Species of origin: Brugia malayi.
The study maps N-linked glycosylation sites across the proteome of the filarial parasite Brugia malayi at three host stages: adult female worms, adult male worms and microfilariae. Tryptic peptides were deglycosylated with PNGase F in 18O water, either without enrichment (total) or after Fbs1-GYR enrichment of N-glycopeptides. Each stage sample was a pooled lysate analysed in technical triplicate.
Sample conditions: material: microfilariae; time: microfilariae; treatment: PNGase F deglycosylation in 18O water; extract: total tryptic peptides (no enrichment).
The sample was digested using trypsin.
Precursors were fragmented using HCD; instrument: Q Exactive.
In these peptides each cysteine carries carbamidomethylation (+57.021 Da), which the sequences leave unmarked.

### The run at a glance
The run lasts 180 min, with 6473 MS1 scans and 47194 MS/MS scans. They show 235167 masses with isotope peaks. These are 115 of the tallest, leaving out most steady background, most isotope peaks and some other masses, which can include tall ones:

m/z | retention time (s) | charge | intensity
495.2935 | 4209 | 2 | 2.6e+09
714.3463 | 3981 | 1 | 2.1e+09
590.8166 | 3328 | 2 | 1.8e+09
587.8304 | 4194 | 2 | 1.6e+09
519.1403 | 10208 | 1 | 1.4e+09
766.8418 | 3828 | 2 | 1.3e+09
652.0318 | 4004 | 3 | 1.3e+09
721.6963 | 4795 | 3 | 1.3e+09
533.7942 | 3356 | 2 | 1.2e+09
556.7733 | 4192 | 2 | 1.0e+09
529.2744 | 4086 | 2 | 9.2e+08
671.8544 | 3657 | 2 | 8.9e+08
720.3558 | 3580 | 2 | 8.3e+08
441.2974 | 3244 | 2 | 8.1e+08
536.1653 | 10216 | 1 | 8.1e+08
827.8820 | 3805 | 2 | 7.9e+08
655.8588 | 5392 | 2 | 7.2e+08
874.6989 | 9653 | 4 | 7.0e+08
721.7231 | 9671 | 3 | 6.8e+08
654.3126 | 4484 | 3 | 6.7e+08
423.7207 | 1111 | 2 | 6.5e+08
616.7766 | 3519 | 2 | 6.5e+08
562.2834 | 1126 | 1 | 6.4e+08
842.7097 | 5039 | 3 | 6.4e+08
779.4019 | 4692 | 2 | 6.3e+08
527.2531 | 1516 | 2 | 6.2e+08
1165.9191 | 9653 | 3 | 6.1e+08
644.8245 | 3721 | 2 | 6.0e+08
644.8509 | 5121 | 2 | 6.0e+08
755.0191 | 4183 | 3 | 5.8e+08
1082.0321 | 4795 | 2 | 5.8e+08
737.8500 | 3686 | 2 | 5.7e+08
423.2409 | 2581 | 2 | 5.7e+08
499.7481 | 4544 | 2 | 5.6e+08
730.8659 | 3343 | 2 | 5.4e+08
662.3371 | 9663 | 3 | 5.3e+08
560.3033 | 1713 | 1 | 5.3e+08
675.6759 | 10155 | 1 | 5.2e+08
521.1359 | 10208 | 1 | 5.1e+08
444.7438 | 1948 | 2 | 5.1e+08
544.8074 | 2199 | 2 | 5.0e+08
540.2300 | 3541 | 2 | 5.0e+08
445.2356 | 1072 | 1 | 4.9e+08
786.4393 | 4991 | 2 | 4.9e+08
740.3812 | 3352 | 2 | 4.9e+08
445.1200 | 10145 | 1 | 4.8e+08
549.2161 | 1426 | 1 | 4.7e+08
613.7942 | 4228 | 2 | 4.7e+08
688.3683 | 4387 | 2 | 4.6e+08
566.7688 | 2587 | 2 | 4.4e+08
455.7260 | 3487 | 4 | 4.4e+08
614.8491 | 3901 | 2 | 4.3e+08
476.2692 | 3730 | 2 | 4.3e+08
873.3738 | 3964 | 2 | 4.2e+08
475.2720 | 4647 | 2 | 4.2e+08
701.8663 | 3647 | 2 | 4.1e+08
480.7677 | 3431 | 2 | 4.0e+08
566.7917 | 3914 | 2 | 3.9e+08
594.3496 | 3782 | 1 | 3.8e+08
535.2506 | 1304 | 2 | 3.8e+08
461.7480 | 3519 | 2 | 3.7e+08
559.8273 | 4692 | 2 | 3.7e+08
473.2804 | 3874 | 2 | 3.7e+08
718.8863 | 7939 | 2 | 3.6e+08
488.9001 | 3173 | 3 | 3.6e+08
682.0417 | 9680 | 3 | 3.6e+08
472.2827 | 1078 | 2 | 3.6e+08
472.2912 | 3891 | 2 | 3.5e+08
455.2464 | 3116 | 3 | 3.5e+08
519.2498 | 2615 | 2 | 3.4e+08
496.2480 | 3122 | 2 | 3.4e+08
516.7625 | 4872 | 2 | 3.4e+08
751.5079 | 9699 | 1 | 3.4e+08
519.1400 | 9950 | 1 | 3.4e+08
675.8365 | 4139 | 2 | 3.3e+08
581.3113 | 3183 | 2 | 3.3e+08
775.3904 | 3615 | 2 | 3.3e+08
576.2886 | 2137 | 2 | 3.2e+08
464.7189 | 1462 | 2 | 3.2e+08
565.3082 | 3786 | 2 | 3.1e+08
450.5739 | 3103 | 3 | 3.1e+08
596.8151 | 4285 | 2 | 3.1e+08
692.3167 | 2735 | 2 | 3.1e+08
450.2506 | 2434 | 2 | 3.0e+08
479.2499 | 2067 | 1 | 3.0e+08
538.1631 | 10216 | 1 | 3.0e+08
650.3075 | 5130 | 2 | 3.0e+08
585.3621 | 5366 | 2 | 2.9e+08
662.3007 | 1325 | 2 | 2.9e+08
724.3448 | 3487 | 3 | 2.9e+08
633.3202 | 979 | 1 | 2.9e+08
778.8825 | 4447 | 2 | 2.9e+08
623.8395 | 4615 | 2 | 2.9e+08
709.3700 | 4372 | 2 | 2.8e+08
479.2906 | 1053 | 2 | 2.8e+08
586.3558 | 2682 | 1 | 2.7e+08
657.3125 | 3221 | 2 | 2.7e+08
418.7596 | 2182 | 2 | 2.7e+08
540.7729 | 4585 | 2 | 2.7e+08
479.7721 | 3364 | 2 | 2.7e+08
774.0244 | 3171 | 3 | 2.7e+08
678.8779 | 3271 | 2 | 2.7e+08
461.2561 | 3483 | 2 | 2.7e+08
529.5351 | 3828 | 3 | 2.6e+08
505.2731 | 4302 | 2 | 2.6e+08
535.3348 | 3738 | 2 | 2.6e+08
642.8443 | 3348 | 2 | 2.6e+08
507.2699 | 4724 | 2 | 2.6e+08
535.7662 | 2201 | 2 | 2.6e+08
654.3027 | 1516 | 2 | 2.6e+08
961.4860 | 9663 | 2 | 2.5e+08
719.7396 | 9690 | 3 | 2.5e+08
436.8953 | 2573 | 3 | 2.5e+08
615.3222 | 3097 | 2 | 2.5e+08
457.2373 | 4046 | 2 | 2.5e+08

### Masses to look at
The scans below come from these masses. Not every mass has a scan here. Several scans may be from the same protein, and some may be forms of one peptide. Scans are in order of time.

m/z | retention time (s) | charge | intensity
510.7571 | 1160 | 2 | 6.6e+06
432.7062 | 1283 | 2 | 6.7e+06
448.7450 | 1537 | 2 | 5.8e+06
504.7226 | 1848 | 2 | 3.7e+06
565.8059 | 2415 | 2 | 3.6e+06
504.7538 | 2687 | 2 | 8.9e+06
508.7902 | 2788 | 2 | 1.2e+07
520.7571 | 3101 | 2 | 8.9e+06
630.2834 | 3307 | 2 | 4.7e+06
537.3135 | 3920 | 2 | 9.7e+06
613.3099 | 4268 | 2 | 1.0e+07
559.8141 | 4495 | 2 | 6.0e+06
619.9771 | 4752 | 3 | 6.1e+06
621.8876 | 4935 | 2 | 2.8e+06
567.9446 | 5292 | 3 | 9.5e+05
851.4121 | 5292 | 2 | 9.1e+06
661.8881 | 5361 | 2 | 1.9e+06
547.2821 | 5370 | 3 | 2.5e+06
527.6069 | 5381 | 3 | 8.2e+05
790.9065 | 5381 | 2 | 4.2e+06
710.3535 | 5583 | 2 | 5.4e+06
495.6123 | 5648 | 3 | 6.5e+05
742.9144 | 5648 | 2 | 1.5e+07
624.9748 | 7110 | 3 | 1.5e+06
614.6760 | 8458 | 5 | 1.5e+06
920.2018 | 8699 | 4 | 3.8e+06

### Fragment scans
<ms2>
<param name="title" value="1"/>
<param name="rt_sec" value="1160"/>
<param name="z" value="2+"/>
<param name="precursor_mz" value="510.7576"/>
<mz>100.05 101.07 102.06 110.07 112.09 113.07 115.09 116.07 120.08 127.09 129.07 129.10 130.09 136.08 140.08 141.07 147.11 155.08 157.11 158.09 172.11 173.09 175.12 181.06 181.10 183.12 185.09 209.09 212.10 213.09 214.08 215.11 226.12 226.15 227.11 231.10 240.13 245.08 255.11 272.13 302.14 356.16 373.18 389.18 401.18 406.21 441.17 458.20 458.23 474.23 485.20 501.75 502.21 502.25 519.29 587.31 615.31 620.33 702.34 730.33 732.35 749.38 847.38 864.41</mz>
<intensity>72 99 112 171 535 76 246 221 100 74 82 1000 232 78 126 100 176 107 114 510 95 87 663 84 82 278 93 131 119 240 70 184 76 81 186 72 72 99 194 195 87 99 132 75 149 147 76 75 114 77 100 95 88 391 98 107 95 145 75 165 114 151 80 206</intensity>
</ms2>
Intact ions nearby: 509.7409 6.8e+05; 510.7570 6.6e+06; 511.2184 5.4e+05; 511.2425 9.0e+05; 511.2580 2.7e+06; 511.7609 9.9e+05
First choice: RDETISSGR [very strong, 99%]
Marked peaks: y(1) 175.12, y(4) 406.21, y(5) 519.29, y(6) 620.33, y(7) 749.38, y(8) 864.41, b(2) 272.13, b(3) 401.18, b(5) 615.31, b(6) 702.34, y(1)-H2O 157.11, y(1)-NH3 158.09, y(2)-NH3 215.11, y(3)-NH3 302.14, y(4)-NH3 389.18, y(7)-NH3 732.35, y(8)-NH3 847.38, b(2)-NH3 255.11, b(4)-NH3 485.20, a(3) 373.18, a(5) 587.31, parent-H2O^2+ 501.75, parent-NH3^2+ 502.25, imm(E) 102.06, imm(R-NH3) 112.09

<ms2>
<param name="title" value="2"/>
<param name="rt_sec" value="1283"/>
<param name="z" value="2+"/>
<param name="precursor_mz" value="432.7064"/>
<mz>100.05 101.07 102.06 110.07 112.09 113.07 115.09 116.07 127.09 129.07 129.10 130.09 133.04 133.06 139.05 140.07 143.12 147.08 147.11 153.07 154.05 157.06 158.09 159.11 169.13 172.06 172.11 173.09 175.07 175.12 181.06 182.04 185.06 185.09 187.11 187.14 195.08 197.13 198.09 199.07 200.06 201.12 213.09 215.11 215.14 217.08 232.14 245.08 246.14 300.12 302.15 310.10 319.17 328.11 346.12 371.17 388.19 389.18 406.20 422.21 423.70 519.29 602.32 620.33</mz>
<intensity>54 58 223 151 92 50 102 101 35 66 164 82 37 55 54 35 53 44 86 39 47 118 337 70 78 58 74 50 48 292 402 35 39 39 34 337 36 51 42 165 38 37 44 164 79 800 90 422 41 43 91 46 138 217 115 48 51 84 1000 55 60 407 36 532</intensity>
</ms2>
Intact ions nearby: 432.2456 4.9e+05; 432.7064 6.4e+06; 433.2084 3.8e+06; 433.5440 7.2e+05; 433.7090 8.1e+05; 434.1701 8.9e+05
Against scan 1, this peptide measures about 156.10 Da lighter. Recurring here: scan 1's y(1), y(4), y(5) and y(6). Moved by the same mass: scan 1's b(3) to 245.08 (b(2) here).
First choice: DETISSGR [very strong, 98%]
Marked peaks: y(1) 175.12, y(2) 232.14, y(3) 319.17, y(4) 406.20, y(5) 519.29, y(6) 620.33, b(2) 245.08, b(3) 346.12, y(1)-NH3 158.09, y(2)-NH3 215.11, y(3)-NH3 302.15, y(4)-H2O 388.19, y(4)-NH3 389.18, y(6)-H2O 602.32, b(3)-H2O 328.11, a(2) 217.08, parent-H2O^2+ 423.70, internal-SS-CO 147.08, internal-SS-H2O 157.06, internal-SS 175.07, internal-TI-CO 187.14, internal-TI-H2O 197.13, internal-IS 201.12, internal-TI 215.14, imm(E) 102.06, imm(R-NH3) 112.09

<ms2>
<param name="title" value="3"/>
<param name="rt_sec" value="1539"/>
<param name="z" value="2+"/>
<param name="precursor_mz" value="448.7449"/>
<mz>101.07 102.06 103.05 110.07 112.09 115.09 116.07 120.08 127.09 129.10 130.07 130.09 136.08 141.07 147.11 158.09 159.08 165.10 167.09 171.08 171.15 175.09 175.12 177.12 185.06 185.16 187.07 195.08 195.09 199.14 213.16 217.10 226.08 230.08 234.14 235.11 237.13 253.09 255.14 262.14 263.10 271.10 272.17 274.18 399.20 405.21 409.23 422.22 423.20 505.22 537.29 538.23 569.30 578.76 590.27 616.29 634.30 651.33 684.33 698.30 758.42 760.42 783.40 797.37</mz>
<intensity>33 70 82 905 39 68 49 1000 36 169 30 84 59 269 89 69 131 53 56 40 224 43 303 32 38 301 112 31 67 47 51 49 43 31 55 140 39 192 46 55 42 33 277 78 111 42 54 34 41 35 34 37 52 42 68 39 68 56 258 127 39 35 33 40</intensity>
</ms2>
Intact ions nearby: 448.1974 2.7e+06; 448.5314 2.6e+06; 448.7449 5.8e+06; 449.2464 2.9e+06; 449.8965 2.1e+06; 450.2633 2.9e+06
First choice: LVDAVHDK [very strong, 99%]
Marked peaks: y(1) 147.11, y(2) 262.14, y(3) 399.20, y(5) 569.30, y(6) 684.33, y(7) 783.40, b(2) 213.16, y(1)-H2O 129.10, y(1)-NH3 130.09, a(2) 185.16, internal-DAVH 423.20, imm(H) 110.07

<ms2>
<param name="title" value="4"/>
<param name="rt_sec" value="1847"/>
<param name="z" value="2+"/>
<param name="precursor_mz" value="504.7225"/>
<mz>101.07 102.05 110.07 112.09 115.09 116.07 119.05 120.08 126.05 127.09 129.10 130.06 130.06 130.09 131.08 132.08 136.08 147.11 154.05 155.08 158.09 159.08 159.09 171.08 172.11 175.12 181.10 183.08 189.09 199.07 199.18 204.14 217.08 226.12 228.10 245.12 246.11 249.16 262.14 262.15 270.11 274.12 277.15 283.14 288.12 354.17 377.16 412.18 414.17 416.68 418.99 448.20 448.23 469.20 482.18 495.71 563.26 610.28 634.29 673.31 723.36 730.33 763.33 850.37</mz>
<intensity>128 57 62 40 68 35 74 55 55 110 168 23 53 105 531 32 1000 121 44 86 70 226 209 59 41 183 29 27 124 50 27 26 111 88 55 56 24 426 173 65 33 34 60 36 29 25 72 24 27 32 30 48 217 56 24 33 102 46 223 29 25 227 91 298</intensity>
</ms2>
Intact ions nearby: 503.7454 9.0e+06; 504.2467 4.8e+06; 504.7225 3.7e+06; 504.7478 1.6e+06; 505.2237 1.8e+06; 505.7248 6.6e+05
First choice: SASEADWSR [very strong, 99%]
Marked peaks: y(1) 175.12, y(2) 262.15, y(3) 448.23, y(4) 563.26, y(5) 634.29, y(6) 763.33, y(7) 850.37, b(2) 159.08, b(3) 246.11, y(1)-NH3 158.09, y(2)-NH3 245.12, y(7)-H2O^2+ 416.68, b(3)-H2O 228.10, a(2) 131.08, parent-H2O^2+ 495.71, internal-ASE-H2O 270.11, internal-ASE 288.12, imm(E) 102.05, imm(R-NH3) 112.09, imm(W) 159.09

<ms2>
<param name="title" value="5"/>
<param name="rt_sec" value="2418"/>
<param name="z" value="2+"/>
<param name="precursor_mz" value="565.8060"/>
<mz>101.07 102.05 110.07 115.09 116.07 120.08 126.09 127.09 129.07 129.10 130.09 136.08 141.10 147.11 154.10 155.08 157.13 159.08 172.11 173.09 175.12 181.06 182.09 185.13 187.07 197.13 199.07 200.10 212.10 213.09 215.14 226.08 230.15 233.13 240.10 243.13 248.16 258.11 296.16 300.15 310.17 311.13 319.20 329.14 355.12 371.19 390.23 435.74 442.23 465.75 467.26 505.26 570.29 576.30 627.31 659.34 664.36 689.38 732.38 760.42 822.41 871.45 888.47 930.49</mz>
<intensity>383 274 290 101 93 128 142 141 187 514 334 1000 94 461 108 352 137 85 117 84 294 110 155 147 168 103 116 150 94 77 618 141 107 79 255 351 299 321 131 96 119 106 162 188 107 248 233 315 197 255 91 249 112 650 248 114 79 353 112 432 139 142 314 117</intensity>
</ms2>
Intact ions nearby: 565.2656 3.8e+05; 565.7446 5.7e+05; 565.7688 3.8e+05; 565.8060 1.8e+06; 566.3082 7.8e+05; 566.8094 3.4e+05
First choice: LEQAIADAATK [very strong, 99%]
Marked peaks: y(1) 147.11, y(2) 248.16, y(3) 319.20, y(4) 390.23, y(5) 505.26, y(6) 576.30, y(7) 689.38, y(8) 760.42, y(9) 888.47, b(2) 243.13, b(3) 371.19, b(4) 442.23, y(1)-H2O 129.10, y(1)-NH3 130.09, y(2)-H2O 230.15, y(9)-NH3 871.45, y(9)-H2O^2+ 435.74, a(2) 215.14, internal-ADA 258.11, internal-IAD 300.15, internal-EQA-H2O 311.13, internal-EQA 329.14, imm(Q) 101.07, imm(E) 102.05

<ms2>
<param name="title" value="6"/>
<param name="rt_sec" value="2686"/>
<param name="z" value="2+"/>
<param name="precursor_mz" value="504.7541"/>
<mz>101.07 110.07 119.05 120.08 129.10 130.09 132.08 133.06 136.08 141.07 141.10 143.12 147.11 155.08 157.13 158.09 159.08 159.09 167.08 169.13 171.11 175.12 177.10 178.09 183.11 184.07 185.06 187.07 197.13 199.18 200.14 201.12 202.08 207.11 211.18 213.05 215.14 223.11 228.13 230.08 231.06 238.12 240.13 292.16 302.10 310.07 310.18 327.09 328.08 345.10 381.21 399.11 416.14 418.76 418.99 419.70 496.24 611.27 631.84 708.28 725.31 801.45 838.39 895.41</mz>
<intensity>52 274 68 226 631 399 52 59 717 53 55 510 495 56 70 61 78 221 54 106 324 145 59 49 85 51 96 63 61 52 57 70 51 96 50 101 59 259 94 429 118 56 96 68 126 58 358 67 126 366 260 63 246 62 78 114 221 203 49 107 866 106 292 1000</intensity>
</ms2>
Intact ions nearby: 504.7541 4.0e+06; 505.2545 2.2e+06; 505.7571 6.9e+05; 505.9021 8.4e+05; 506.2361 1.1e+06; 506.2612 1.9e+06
First choice: LGINDDAYK [very strong, 99%]
Marked peaks: y(1) 147.11, y(2) 310.18, y(3) 381.21, y(4) 496.24, y(5) 611.27, y(6) 725.31, y(7) 838.39, y(7)^2+ 419.70, y(8) 895.41, b(2) 171.11, y(1)-H2O 129.10, y(1)-NH3 130.09, y(2)-H2O 292.16, y(6)-NH3 708.28, a(2) 143.12, internal-DA-CO 159.08, internal-DA 187.07, internal-IN-CO 200.14, internal-ND-CO 202.08, internal-IN 228.13, internal-ND 230.08, internal-DD 231.06, internal-DDA 302.10, internal-NDD 345.10, internal-NDDA 416.14, imm(Y) 136.08

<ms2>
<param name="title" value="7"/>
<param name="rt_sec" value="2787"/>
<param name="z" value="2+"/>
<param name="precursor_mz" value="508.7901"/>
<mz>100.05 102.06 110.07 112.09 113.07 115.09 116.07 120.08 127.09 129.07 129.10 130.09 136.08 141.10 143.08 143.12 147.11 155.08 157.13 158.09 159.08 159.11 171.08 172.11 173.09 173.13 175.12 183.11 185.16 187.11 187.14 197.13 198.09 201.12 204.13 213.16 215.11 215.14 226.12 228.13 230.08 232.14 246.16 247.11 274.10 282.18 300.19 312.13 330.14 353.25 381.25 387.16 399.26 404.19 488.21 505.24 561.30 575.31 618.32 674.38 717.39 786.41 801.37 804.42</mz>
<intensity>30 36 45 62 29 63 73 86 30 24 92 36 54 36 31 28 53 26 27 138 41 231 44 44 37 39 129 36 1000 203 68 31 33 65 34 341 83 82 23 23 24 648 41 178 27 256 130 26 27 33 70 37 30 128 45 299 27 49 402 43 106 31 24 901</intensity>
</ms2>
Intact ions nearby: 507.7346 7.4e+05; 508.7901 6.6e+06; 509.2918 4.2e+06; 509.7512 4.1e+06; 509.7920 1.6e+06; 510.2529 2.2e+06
First choice: VISVITGDGR [very strong, 99%]
Marked peaks: y(1) 175.12, y(2) 232.14, y(4) 404.19, y(5) 505.24, y(6) 618.32, y(7) 717.39, y(8) 804.42, b(2) 213.16, b(3) 300.19, b(4) 399.26, y(1)-NH3 158.09, y(2)-NH3 215.11, y(3)-NH3 330.14, y(4)-NH3 387.16, y(5)-NH3 488.21, y(8)-H2O 786.41, b(3)-H2O 282.18, b(4)-H2O 381.25, a(2) 185.16, internal-TG 159.08, internal-SV-CO 159.11, internal-IS-CO 173.13, internal-IS-H2O 183.11, internal-SV 187.11, internal-IT-CO 187.14, internal-IT-H2O 197.13, internal-IS 201.12, internal-IT 215.14, internal-GDG 230.08, internal-TGD 274.10, imm(R-NH3) 112.09

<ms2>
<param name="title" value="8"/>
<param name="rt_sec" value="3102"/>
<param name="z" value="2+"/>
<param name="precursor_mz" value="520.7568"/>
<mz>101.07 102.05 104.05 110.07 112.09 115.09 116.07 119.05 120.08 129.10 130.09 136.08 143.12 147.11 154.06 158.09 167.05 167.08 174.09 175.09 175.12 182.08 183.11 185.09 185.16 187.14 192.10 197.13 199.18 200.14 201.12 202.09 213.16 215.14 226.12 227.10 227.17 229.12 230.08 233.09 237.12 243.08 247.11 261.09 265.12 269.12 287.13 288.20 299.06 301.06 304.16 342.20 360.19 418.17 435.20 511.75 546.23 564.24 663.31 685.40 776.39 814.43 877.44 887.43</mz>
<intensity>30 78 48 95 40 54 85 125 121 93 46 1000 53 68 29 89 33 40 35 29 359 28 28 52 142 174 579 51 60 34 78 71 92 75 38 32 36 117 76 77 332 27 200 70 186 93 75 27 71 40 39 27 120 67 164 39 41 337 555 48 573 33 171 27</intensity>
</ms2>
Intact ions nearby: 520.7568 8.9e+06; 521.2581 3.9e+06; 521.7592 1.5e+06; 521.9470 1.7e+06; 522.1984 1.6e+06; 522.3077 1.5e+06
First choice: YTIVEMER [very strong, 99%]
Marked peaks: y(1) 175.12, y(2) 304.16, y(3) 435.20, y(4) 564.24, y(5) 663.31, y(6) 776.39, y(7) 877.44, b(2) 265.12, y(1)-NH3 158.09, y(2)-NH3 287.13, y(3)-NH3 418.17, y(4)-H2O 546.23, b(2)-H2O 247.11, b(3)-H2O 360.19, a(2) 237.12, parent-H2O^2+ 511.75, internal-IV-CO 185.16, internal-TI-CO 187.14, internal-TI-H2O 197.13, internal-VE-CO 201.12, internal-IV 213.16, internal-TI 215.14, internal-VE 229.12, internal-EM-CO 233.09, internal-EM-H2O 243.08, internal-EM 261.09, internal-IVE 342.20, imm(E) 102.05, imm(M) 104.05, imm(R-NH3) 112.09, imm(Y) 136.08

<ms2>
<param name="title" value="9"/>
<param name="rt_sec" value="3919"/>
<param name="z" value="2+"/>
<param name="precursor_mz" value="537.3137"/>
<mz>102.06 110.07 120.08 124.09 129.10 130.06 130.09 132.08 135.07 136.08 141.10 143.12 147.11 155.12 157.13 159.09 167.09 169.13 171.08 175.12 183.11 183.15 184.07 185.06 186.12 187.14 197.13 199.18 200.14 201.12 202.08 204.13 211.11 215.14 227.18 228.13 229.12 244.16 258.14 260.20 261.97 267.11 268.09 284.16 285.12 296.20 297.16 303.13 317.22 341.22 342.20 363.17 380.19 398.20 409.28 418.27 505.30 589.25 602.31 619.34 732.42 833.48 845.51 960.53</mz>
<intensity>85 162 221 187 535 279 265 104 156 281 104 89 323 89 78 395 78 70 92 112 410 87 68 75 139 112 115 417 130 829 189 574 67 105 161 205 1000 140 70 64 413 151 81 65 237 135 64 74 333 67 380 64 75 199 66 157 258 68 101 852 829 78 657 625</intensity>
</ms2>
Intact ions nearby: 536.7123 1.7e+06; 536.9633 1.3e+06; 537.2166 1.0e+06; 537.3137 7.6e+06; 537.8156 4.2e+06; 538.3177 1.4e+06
First choice: IDIINSTLGK [very strong, 99%]
Marked peaks: y(1) 147.11, y(2) 204.13, y(3) 317.22, y(4) 418.27, y(5) 505.30, y(6) 619.34, y(7) 732.42, y(8) 845.51, y(9) 960.53, b(2) 229.12, b(3) 342.20, y(1)-H2O 129.10, y(1)-NH3 130.09, y(2)-H2O 186.12, y(6)-NH3 602.31, b(2)-H2O 211.11, a(2) 201.12, internal-NS-H2O 184.07, internal-TL-CO 187.14, internal-TL-H2O 197.13, internal-II-CO 199.18, internal-IN-CO 200.14, internal-NS 202.08, internal-TL 215.14, internal-II 227.18, internal-IN 228.13, internal-NST-H2O 285.12, internal-NST 303.13, internal-IIN 341.22

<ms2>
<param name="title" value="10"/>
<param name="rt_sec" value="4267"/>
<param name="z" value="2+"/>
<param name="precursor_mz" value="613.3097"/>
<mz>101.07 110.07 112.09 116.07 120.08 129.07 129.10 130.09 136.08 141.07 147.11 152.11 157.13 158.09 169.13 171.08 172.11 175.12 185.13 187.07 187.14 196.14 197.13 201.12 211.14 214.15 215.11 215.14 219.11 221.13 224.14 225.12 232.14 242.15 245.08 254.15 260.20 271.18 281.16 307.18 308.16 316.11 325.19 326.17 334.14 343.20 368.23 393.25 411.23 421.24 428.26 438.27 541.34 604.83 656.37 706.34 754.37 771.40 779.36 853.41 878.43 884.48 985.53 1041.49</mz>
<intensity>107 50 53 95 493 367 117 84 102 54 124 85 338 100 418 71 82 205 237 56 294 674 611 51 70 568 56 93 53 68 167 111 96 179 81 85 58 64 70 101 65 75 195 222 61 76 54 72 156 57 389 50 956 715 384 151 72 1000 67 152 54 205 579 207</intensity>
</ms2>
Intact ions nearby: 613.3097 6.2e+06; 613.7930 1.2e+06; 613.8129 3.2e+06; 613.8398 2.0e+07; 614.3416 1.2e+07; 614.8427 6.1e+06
First choice: LASTFADEMLK [very strong, 99%]
Marked peaks: y(1) 147.11, y(2) 260.20, y(7) 853.41, y(9) 1041.49, b(2) 185.13, b(7) 706.34, y(1)-H2O 129.10, y(1)-NH3 130.09, b(3)-H2O 254.15, a(2) 157.13, imm(F) 120.08

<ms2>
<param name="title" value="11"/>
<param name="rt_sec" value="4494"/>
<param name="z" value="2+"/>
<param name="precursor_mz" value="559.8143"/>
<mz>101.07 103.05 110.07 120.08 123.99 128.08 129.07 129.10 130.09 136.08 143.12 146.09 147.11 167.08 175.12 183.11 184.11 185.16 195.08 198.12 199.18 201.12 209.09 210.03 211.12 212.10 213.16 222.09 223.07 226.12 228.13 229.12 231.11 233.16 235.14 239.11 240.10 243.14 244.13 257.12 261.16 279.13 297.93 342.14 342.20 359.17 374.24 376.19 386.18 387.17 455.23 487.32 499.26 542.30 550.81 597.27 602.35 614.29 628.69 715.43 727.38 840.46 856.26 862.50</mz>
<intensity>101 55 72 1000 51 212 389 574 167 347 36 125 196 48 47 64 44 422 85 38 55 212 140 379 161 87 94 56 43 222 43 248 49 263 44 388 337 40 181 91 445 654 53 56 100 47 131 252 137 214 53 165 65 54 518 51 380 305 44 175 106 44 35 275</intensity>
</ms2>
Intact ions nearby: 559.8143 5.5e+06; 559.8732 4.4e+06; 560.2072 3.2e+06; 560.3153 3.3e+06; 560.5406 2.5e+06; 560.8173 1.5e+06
First choice: QQFIDLLNK [very strong, 99%]
Marked peaks: y(1) 147.11, y(2) 261.16, y(3) 374.24, y(4) 487.32, y(5) 602.35, y(6) 715.43, y(7) 862.50, b(2) 257.12, y(1)-H2O 129.10, y(1)-NH3 130.09, y(2)-H2O 243.14, y(2)-NH3 244.13, b(2)-H2O 239.11, b(2)-NH3 240.10, b(3)-H2O 386.18, b(3)-NH3 387.17, b(4)-H2O 499.26, b(5)-H2O 614.29, b(6)-H2O 727.38, b(7)-H2O 840.46, a(1) 101.07, parent-H2O^2+ 550.81, internal-ID-CO 201.12, internal-LN 228.13, internal-ID 229.12, internal-IDL 342.20, internal-FID 376.19, imm(F) 120.08

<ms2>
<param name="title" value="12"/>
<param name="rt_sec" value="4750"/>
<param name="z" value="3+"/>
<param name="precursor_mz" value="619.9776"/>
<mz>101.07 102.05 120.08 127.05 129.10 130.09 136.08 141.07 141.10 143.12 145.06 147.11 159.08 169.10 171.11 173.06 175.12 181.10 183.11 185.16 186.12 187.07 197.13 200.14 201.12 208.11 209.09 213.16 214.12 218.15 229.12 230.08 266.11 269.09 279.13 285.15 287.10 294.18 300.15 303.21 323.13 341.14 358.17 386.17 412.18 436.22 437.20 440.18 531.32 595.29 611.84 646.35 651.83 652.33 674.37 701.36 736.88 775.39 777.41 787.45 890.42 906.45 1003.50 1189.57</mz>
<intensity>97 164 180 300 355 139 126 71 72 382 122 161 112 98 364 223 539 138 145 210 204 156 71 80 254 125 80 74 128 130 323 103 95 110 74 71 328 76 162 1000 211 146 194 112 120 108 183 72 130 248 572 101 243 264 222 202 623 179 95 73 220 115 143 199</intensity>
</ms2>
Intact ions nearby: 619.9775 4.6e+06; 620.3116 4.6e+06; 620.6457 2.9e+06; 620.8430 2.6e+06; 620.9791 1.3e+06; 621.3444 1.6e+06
First choice: GDNVAVIGELDEDLDKR [very strong, 99%]
Marked peaks: y(1) 175.12, y(2) 303.21, y(4) 531.32, y(5) 646.35, y(6) 775.39, y(7) 890.42, y(8) 1003.50, y(10) 1189.57, y(10)^2+ 595.29, y(11)^2+ 651.83, y(12)^2+ 701.36, y(13)^2+ 736.88, b(2) 173.06, b(3) 287.10, b(4) 386.17, y(7)-NH3^2+ 437.20, y(14)-H2O^2+ 777.41, b(3)-H2O 269.09, b(5)-NH3 440.18, b(7)-NH3 652.33, a(2) 145.06, a(4) 358.17, internal-VA-CO 143.12, internal-GE-CO 159.08, internal-VA 171.11, internal-VI-CO 185.16, internal-NV-CO 186.12, internal-GE 187.07, internal-LD-CO 201.12, internal-VI 213.16, internal-NV 214.12, internal-LD 229.12, internal-DN 230.08, internal-NVA 285.15, internal-IGE 300.15, imm(E) 102.05

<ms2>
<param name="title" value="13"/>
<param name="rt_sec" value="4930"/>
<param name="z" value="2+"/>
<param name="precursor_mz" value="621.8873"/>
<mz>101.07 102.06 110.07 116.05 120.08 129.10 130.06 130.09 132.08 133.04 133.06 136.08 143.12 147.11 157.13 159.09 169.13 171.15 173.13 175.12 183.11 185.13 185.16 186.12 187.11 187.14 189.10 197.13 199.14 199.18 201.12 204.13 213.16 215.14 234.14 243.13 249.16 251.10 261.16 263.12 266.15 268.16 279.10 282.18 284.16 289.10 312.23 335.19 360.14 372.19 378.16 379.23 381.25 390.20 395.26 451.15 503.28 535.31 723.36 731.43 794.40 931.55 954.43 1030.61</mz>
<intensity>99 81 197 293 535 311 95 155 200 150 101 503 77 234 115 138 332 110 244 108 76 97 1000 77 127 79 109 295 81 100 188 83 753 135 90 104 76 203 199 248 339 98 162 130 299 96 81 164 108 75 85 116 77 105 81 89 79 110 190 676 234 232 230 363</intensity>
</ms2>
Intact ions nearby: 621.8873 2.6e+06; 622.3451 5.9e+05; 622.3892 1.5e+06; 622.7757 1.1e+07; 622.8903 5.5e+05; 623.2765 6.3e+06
First choice: IVVSLPVSITSK [very strong, 99%]
Marked peaks: y(1) 147.11, y(2) 234.14, y(3) 335.19, y(5) 535.31, y(7) 731.43, y(9) 931.55, y(10) 1030.61, b(2) 213.16, b(3) 312.23, y(1)-H2O 129.10, y(1)-NH3 130.09, b(4)-H2O 381.25, a(2) 185.16, internal-PVS-H2O 266.15, internal-PVS 284.16

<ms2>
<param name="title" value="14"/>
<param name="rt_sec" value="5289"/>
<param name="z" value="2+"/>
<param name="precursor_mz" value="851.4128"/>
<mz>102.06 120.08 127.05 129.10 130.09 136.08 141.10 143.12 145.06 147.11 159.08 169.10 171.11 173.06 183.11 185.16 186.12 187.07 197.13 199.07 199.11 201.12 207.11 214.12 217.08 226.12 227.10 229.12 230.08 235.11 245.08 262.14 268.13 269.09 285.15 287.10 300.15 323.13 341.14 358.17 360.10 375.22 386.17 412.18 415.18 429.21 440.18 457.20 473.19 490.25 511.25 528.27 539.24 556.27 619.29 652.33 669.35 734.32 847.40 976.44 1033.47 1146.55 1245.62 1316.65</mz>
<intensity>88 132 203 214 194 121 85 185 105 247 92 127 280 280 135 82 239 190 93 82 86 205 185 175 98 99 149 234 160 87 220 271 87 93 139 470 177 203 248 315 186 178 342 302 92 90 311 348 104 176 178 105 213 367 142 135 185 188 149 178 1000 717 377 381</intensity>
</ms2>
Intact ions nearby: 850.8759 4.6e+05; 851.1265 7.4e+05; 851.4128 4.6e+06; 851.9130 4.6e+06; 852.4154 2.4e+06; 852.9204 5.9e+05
Compared with scan 12, this peptide measures about 156.10 Da lighter. Recurring here: scan 12's b(2), b(3) and b(4). Shifted by that mass: scan 12's y(2) to 147.11 (y(1) here), y(4) to 375.22 (y(3) here), y(5) to 490.25 (y(4) here), y(6) to 619.29 (y(5) here), y(7) to 734.32 (y(6) here).
First choice: GDNVAVIGELDEDLDK [very strong, 99%]
Marked peaks: y(1) 147.11, y(2) 262.14, y(3) 375.22, y(4) 490.25, y(5) 619.29, y(6) 734.32, y(7) 847.40, y(8) 976.44, y(9) 1033.47, y(10) 1146.55, y(11) 1245.62, y(12) 1316.65, b(2) 173.06, b(3) 287.10, b(4) 386.17, b(5) 457.20, b(6) 556.27, b(7) 669.35, y(1)-H2O 129.10, y(1)-NH3 130.09, b(3)-H2O 269.09, b(5)-NH3 440.18, b(6)-NH3 539.24, b(7)-NH3 652.33, a(2) 145.06, a(4) 358.17, a(5) 429.21, a(6) 528.27, internal-VA-CO 143.12, internal-GE-CO 159.08, internal-VA 171.11, internal-NV-CO 186.12, internal-GE 187.07, internal-LD-CO 201.12, internal-NV 214.12, internal-DE-CO 217.08, internal-LD 229.12, internal-DN 230.08, internal-DE 245.08, internal-NVA 285.15, internal-IGE 300.15, internal-DED 360.10, internal-GELD 415.18, internal-LDED 473.19, imm(E) 102.06

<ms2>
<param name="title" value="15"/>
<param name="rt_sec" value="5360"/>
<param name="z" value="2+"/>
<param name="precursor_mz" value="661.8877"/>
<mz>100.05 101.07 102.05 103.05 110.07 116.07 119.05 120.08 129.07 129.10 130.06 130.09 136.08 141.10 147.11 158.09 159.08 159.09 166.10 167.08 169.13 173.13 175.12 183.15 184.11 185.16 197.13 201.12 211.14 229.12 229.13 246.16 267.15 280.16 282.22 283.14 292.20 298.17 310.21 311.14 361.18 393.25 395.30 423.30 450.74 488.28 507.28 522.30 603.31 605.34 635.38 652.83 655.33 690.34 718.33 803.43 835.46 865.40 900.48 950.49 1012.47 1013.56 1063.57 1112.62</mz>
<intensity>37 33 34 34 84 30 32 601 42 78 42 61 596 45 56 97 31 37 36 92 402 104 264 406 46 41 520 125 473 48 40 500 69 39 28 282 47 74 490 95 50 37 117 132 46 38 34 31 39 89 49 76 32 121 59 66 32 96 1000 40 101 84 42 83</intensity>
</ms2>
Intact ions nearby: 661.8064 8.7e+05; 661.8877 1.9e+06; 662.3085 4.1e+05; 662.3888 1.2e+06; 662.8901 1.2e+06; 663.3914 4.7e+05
First choice: IPVIPISLEDAR [very strong, 99%]
Marked peaks: y(1) 175.12, y(2) 246.16, y(3) 361.18, y(5) 603.31, y(6) 690.34, y(7) 803.43, y(8) 900.48, y(8)^2+ 450.74, y(9) 1013.56, y(9)^2+ 507.28, y(10) 1112.62, y(11)^2+ 605.34, b(2) 211.14, b(3) 310.21, b(4) 423.30, y(1)-NH3 158.09, y(2)-NH3 229.13, b(3)-H2O 292.20, a(2) 183.15, a(3) 282.22, a(4) 395.30, internal-PV-CO 169.13, internal-IS-CO 173.13, internal-PV 197.13, internal-IS 201.12, internal-PIS-H2O 280.16, internal-PIS 298.17, internal-PISLED 655.33, imm(E) 102.05

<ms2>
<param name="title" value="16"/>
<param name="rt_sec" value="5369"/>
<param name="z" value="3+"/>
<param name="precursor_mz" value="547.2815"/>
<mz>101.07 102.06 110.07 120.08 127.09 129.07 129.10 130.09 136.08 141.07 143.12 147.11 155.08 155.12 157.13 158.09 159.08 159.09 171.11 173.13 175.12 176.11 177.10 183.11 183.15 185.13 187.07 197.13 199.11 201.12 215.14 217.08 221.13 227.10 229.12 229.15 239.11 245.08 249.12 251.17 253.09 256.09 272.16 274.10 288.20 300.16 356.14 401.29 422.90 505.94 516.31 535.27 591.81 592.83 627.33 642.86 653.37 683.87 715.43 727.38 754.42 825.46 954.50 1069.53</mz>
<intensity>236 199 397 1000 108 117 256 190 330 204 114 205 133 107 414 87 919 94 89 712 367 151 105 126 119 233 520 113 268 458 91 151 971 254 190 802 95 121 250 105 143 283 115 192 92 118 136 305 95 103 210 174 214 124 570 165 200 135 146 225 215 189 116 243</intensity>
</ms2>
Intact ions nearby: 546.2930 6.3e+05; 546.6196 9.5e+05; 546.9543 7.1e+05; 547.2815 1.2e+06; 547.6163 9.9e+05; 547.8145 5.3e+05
First choice: DASLALDEATHDLLR [very strong, 99%]
Marked peaks: y(1) 175.12, y(2) 288.20, y(3) 401.29, y(4) 516.31, y(5) 653.37, y(6) 754.42, y(7) 825.46, y(8) 954.50, y(9) 1069.53, y(9)^2+ 535.27, y(10)^2+ 591.81, y(11)^2+ 627.33, y(12)^2+ 683.87, y(13)^2+ 727.38, b(2) 187.07, b(3) 274.10, y(1)-NH3 158.09, b(3)-H2O 256.09, a(2) 159.08, internal-ASL 272.16, internal-ALD 300.16, imm(E) 102.06, imm(H) 110.07

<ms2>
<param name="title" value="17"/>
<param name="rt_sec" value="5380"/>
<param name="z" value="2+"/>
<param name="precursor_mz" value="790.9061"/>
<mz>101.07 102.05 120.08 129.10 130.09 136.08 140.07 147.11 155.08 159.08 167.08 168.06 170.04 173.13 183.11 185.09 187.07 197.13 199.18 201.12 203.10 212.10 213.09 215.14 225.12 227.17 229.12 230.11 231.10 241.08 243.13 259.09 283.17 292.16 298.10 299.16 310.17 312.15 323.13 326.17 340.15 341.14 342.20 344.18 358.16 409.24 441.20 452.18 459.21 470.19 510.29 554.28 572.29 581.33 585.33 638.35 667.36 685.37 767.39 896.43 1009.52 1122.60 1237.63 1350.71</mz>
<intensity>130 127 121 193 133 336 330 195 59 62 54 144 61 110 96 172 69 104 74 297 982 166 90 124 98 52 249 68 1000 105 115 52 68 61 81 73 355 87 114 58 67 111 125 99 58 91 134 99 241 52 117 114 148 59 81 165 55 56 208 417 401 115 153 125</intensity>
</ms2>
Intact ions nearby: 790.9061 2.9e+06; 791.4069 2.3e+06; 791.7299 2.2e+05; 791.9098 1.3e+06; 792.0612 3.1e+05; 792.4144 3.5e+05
First choice: TELDLLEEGATVYK [very strong, 99%]
Marked peaks: y(1) 147.11, y(2) 310.17, y(3) 409.24, y(4) 510.29, y(5) 581.33, y(6) 638.35, y(7) 767.39, y(8) 896.43, y(9) 1009.52, y(10) 1122.60, y(11) 1237.63, y(12) 1350.71, b(2) 231.10, b(3) 344.18, b(4) 459.21, b(5) 572.29, b(6) 685.37, y(1)-H2O 129.10, y(1)-NH3 130.09, y(2)-H2O 292.16, b(2)-H2O 213.09, b(3)-H2O 326.17, b(4)-H2O 441.20, b(5)-H2O 554.28, b(6)-H2O 667.36, a(2) 203.10, internal-EG-CO 159.08, internal-TV-CO 173.13, internal-TV-H2O 183.11, internal-EG 187.07, internal-LL-CO 199.18, internal-TV 201.12, internal-GAT-H2O 212.10, internal-EL-CO 215.14, internal-EL-H2O 225.12, internal-LL 227.17, internal-LD 229.12, internal-GAT 230.11, internal-EE-H2O 241.08, internal-EL 243.13, internal-EE 259.09, internal-ELD-H2O 340.15, internal-LDL 342.20, internal-ELD 358.16, imm(E) 102.05, imm(Y) 136.08

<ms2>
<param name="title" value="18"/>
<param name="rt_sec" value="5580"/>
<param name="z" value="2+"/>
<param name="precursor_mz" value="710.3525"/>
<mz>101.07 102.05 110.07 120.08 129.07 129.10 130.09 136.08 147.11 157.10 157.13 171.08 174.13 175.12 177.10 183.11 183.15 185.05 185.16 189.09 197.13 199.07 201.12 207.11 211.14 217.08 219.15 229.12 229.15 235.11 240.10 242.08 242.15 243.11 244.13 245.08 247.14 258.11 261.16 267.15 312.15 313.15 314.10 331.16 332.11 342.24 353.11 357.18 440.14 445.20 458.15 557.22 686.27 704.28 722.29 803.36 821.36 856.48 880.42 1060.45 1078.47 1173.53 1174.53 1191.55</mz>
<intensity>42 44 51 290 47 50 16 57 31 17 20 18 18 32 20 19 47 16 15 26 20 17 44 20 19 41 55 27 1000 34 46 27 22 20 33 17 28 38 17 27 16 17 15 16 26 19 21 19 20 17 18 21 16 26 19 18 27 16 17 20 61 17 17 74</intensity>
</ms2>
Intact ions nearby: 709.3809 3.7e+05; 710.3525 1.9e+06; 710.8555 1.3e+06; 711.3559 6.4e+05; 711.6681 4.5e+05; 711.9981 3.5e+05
First choice: VFSEDSGVEQIPL [moderate, 80%]; else anything else [very weak, 20%]
Marked peaks: y(2) 229.15, y(3) 342.24, b(2) 247.14, b(7) 722.29, b(8) 821.36, b(10) 1078.47, b(11) 1191.55, y(2)-H2O 211.14, b(4)-H2O 445.20, b(7)-H2O 704.28, b(8)-H2O 803.36, b(10)-H2O 1060.45, b(11)-H2O 1173.53, b(11)-NH3 1174.53, a(2) 219.15, internal-GV-CO 129.10, internal-GV 157.10, internal-SE-CO 189.09, internal-SE-H2O 199.07, internal-VE-CO 201.12, internal-FS-CO 207.11, internal-SE 217.08, internal-VE 229.12, internal-FS 235.11, internal-EQ-H2O 240.10, internal-QI 242.15, internal-SGV 244.13, internal-ED 245.08, internal-EQ 258.11, internal-SED-H2O 314.10, internal-SED 332.11, internal-VEQ 357.18, imm(Q) 101.07, imm(E) 102.05, imm(F) 120.08

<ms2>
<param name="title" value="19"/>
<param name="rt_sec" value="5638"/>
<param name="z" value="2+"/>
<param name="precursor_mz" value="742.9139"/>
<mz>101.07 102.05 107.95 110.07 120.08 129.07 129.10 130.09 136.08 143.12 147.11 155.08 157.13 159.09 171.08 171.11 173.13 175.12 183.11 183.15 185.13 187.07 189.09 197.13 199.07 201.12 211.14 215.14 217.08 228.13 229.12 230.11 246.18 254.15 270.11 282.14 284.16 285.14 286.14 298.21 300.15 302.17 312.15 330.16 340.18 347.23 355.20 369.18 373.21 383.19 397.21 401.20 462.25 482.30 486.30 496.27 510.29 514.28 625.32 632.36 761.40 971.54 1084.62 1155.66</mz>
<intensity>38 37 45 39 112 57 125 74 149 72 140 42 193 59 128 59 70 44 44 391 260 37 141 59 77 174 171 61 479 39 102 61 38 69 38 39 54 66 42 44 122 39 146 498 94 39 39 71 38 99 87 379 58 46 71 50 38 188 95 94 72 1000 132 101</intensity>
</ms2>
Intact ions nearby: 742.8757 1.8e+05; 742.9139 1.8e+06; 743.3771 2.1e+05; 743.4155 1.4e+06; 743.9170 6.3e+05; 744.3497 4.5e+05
First choice: TDIALPIEGLDTVK [very strong, 99%]
Marked peaks: y(1) 147.11, y(2) 246.18, y(3) 347.23, y(4) 462.25, y(6) 632.36, y(7) 761.40, y(9) 971.54, y(10) 1084.62, y(11) 1155.66, b(2) 217.08, b(3) 330.16, b(4) 401.20, b(5) 514.28, y(1)-H2O 129.10, y(1)-NH3 130.09, b(2)-H2O 199.07, b(3)-H2O 312.15, b(4)-H2O 383.19, b(5)-H2O 496.27, a(2) 189.09, a(3) 302.17, a(4) 373.21, internal-GL-CO 143.12, internal-IA-CO 157.13, internal-GL 171.11, internal-TV-CO 173.13, internal-TV-H2O 183.11, internal-LP-CO 183.15, internal-IA 185.13, internal-EG 187.07, internal-TV 201.12, internal-LP 211.14, internal-DI 229.12, internal-GLD 286.14, internal-IAL 298.21, internal-DIA 300.15, internal-PIE 340.18, internal-PIEG 397.21, internal-PIEGL 510.29, internal-PIEGLD 625.32, imm(E) 102.05

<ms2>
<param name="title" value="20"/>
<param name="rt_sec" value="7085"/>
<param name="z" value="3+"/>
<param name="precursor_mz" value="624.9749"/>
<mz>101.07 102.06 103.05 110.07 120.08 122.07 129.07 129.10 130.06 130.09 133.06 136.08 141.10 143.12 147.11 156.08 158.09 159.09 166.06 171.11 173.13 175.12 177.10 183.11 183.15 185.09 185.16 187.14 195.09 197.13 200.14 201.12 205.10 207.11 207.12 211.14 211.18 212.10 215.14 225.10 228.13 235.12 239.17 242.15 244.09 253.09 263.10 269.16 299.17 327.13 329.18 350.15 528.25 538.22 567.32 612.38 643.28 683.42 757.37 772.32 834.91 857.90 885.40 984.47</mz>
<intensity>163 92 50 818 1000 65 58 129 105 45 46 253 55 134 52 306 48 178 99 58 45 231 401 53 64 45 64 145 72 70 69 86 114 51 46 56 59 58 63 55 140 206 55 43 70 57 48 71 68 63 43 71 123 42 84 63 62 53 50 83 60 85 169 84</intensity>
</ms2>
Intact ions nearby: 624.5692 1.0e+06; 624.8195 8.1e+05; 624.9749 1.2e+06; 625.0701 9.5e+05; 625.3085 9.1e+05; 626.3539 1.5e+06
First choice: GFDQTINLVLEDSHER [strong, 90%]
Marked peaks: y(1) 175.12, y(4) 528.25, y(5) 643.28, y(6) 772.32, y(7) 885.40, y(8) 984.47, y(14)^2+ 834.91, b(2) 205.10, y(1)-NH3 158.09, a(2) 177.10, internal-TI-CO 187.14, internal-TI-H2O 197.13, internal-IN-CO 200.14, internal-TI 215.14, internal-SH 225.10, internal-IN 228.13, internal-DQ 244.09, internal-FD 263.10, internal-TIN 329.18, imm(Q) 101.07, imm(E) 102.06, imm(H) 110.07, imm(F) 120.08

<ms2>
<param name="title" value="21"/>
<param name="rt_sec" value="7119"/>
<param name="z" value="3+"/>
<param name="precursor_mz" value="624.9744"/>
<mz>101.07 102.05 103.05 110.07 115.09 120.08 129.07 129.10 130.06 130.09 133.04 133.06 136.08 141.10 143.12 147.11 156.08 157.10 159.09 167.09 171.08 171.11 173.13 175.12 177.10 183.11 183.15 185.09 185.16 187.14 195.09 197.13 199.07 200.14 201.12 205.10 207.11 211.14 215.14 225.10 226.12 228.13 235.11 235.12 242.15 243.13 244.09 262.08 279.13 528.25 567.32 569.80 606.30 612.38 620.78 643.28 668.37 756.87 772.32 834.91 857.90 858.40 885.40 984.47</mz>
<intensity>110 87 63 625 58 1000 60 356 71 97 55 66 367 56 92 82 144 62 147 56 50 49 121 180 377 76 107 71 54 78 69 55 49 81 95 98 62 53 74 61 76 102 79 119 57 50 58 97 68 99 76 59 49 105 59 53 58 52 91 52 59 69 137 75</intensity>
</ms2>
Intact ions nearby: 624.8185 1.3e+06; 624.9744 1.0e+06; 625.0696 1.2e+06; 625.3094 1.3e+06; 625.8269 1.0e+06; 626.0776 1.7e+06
Same precursor as scan 20. Recurring here: that scan's b(2), y(1), y(4), y(5), y(6), y(7), y(8) and y(14)^2+.
First choice: GFDQTINLVLEDSHER [very strong, 99%]
Marked peaks: y(1) 175.12, y(4) 528.25, y(5) 643.28, y(6) 772.32, y(7) 885.40, y(8) 984.47, y(10)^2+ 606.30, y(14)^2+ 834.91, b(2) 205.10, a(2) 177.10, imm(Q) 101.07, imm(E) 102.05, imm(H) 110.07, imm(F) 120.08

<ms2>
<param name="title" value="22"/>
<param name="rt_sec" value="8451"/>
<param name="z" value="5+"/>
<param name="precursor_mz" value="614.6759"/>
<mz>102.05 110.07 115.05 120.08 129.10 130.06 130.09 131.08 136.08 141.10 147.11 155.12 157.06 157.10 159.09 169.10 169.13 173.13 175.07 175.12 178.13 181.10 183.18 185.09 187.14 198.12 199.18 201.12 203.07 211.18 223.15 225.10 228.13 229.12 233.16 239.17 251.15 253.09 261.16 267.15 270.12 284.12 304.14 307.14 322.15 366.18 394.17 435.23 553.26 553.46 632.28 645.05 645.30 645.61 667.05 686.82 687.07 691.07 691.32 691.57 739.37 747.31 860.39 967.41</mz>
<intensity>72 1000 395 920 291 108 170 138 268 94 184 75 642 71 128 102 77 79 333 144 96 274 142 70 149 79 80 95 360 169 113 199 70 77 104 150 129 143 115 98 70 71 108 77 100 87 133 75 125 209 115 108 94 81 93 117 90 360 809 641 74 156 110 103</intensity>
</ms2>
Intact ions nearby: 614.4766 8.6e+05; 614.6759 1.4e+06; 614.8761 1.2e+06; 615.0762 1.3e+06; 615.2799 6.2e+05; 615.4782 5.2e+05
First choice: unidentified

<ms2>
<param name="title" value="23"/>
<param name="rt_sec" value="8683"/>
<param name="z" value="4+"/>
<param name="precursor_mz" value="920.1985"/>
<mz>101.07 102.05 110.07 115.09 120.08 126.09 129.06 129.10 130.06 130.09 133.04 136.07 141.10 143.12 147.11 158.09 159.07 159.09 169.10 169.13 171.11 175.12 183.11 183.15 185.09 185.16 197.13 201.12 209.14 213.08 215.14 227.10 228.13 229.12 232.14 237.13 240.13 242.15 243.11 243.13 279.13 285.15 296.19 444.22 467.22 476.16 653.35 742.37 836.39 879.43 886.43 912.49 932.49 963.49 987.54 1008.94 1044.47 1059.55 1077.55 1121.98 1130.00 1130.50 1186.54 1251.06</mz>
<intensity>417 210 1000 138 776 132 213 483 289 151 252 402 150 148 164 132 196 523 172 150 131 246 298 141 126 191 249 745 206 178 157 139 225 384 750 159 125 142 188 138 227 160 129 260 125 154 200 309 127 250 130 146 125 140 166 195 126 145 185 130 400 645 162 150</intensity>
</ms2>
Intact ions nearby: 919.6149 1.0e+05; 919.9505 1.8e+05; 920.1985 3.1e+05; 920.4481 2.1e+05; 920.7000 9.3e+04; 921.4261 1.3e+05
First choice: no reliable match

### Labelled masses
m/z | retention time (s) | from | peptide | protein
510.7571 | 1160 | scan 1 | RDETISSGR | Bma-atgp-2
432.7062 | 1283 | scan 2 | DETISSGR | Bma-atgp-2
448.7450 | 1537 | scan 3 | LVDAVHDK | Bma-atgp-2
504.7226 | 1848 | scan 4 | SASEADWSR | Bma-atgp-2
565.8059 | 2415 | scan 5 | LEQAIADAATK | bma-pfd-6
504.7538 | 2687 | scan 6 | LGINDDAYK | Bma-atgp-2
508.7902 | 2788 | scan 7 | VISVITGDGR | bma-lsm-8
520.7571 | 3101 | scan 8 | YTIVEMER | Bma-atgp-2
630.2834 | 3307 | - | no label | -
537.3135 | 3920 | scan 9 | IDIINSTLGK | 2-amino-3-ketobutyrate coenzyme A ligase, mitochondrial (A0A0H5SC40)
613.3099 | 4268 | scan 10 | LASTFADEMLK | 2-amino-3-ketobutyrate coenzyme A ligase, mitochondrial (A0A0H5SC40)
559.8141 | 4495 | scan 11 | QQFIDLLNK | 2-amino-3-ketobutyrate coenzyme A ligase, mitochondrial (A0A0H5SC40)
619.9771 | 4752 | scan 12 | GDNVAVIGELDEDLDKR | bma-lsm-8
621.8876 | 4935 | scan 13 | IVVSLPVSITSK | Bma-atgp-2
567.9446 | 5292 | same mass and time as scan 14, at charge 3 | GDNVAVIGELDEDLDK | bma-lsm-8
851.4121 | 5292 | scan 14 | GDNVAVIGELDEDLDK | bma-lsm-8
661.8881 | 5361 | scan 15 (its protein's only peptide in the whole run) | IPVIPISLEDAR | Bm1839 (A0A0I9NAQ3) (rests on one peptide)
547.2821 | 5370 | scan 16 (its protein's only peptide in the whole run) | DASLALDEATHDLLR | Bm1715 (A0A1I9GCK0) (rests on one peptide)
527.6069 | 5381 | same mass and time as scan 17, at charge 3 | TELDLLEEGATVYK | bma-pfd-6
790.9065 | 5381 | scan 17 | TELDLLEEGATVYK | bma-pfd-6
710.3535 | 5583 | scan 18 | VFSEDSGVEQIPL (uncertain) | bma-lsm-8, if the peptide is right
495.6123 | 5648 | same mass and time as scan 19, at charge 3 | TDIALPIEGLDTVK | Bma-atgp-2
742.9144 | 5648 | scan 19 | TDIALPIEGLDTVK | Bma-atgp-2
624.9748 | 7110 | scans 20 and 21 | GFDQTINLVLEDSHER | bma-lsm-8
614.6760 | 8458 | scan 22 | no label | -
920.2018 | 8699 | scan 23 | no label | -

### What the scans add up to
- Scans 1, 2, 3, 4, 6, 8, 13 and 19: 8 peptides of alpha-glucosidase (Bma-atgp-2, A0A0H5SMG8). These scans cover residues 162-169, 284-300, 304-315, 409-417, 626-634 and 671-684 of its 730 residues.
- Scans 5 and 17: 2 peptides of Probable prefoldin subunit 6 (bma-pfd-6, A0A0H5SK16). These scans cover residues 45-58 and 90-100 of its 122 residues.
- Scans 7, 12, 14, 20 and 21: 4 peptides of U6 snRNA-associated Sm-like protein LSm8 (bma-lsm-8, A0A0H5S1I3). These scans cover residues 45-54, 62-77 and 97-113 of its 131 residues. Scan 18 may belong here too.
- Scans 9, 10 and 11: 3 peptides of 2-amino-3-ketobutyrate coenzyme A ligase, mitochondrial (Bm5998, A0A0H5SC40). These scans cover residues 27-35, 258-267 and 361-371 of its 421 residues.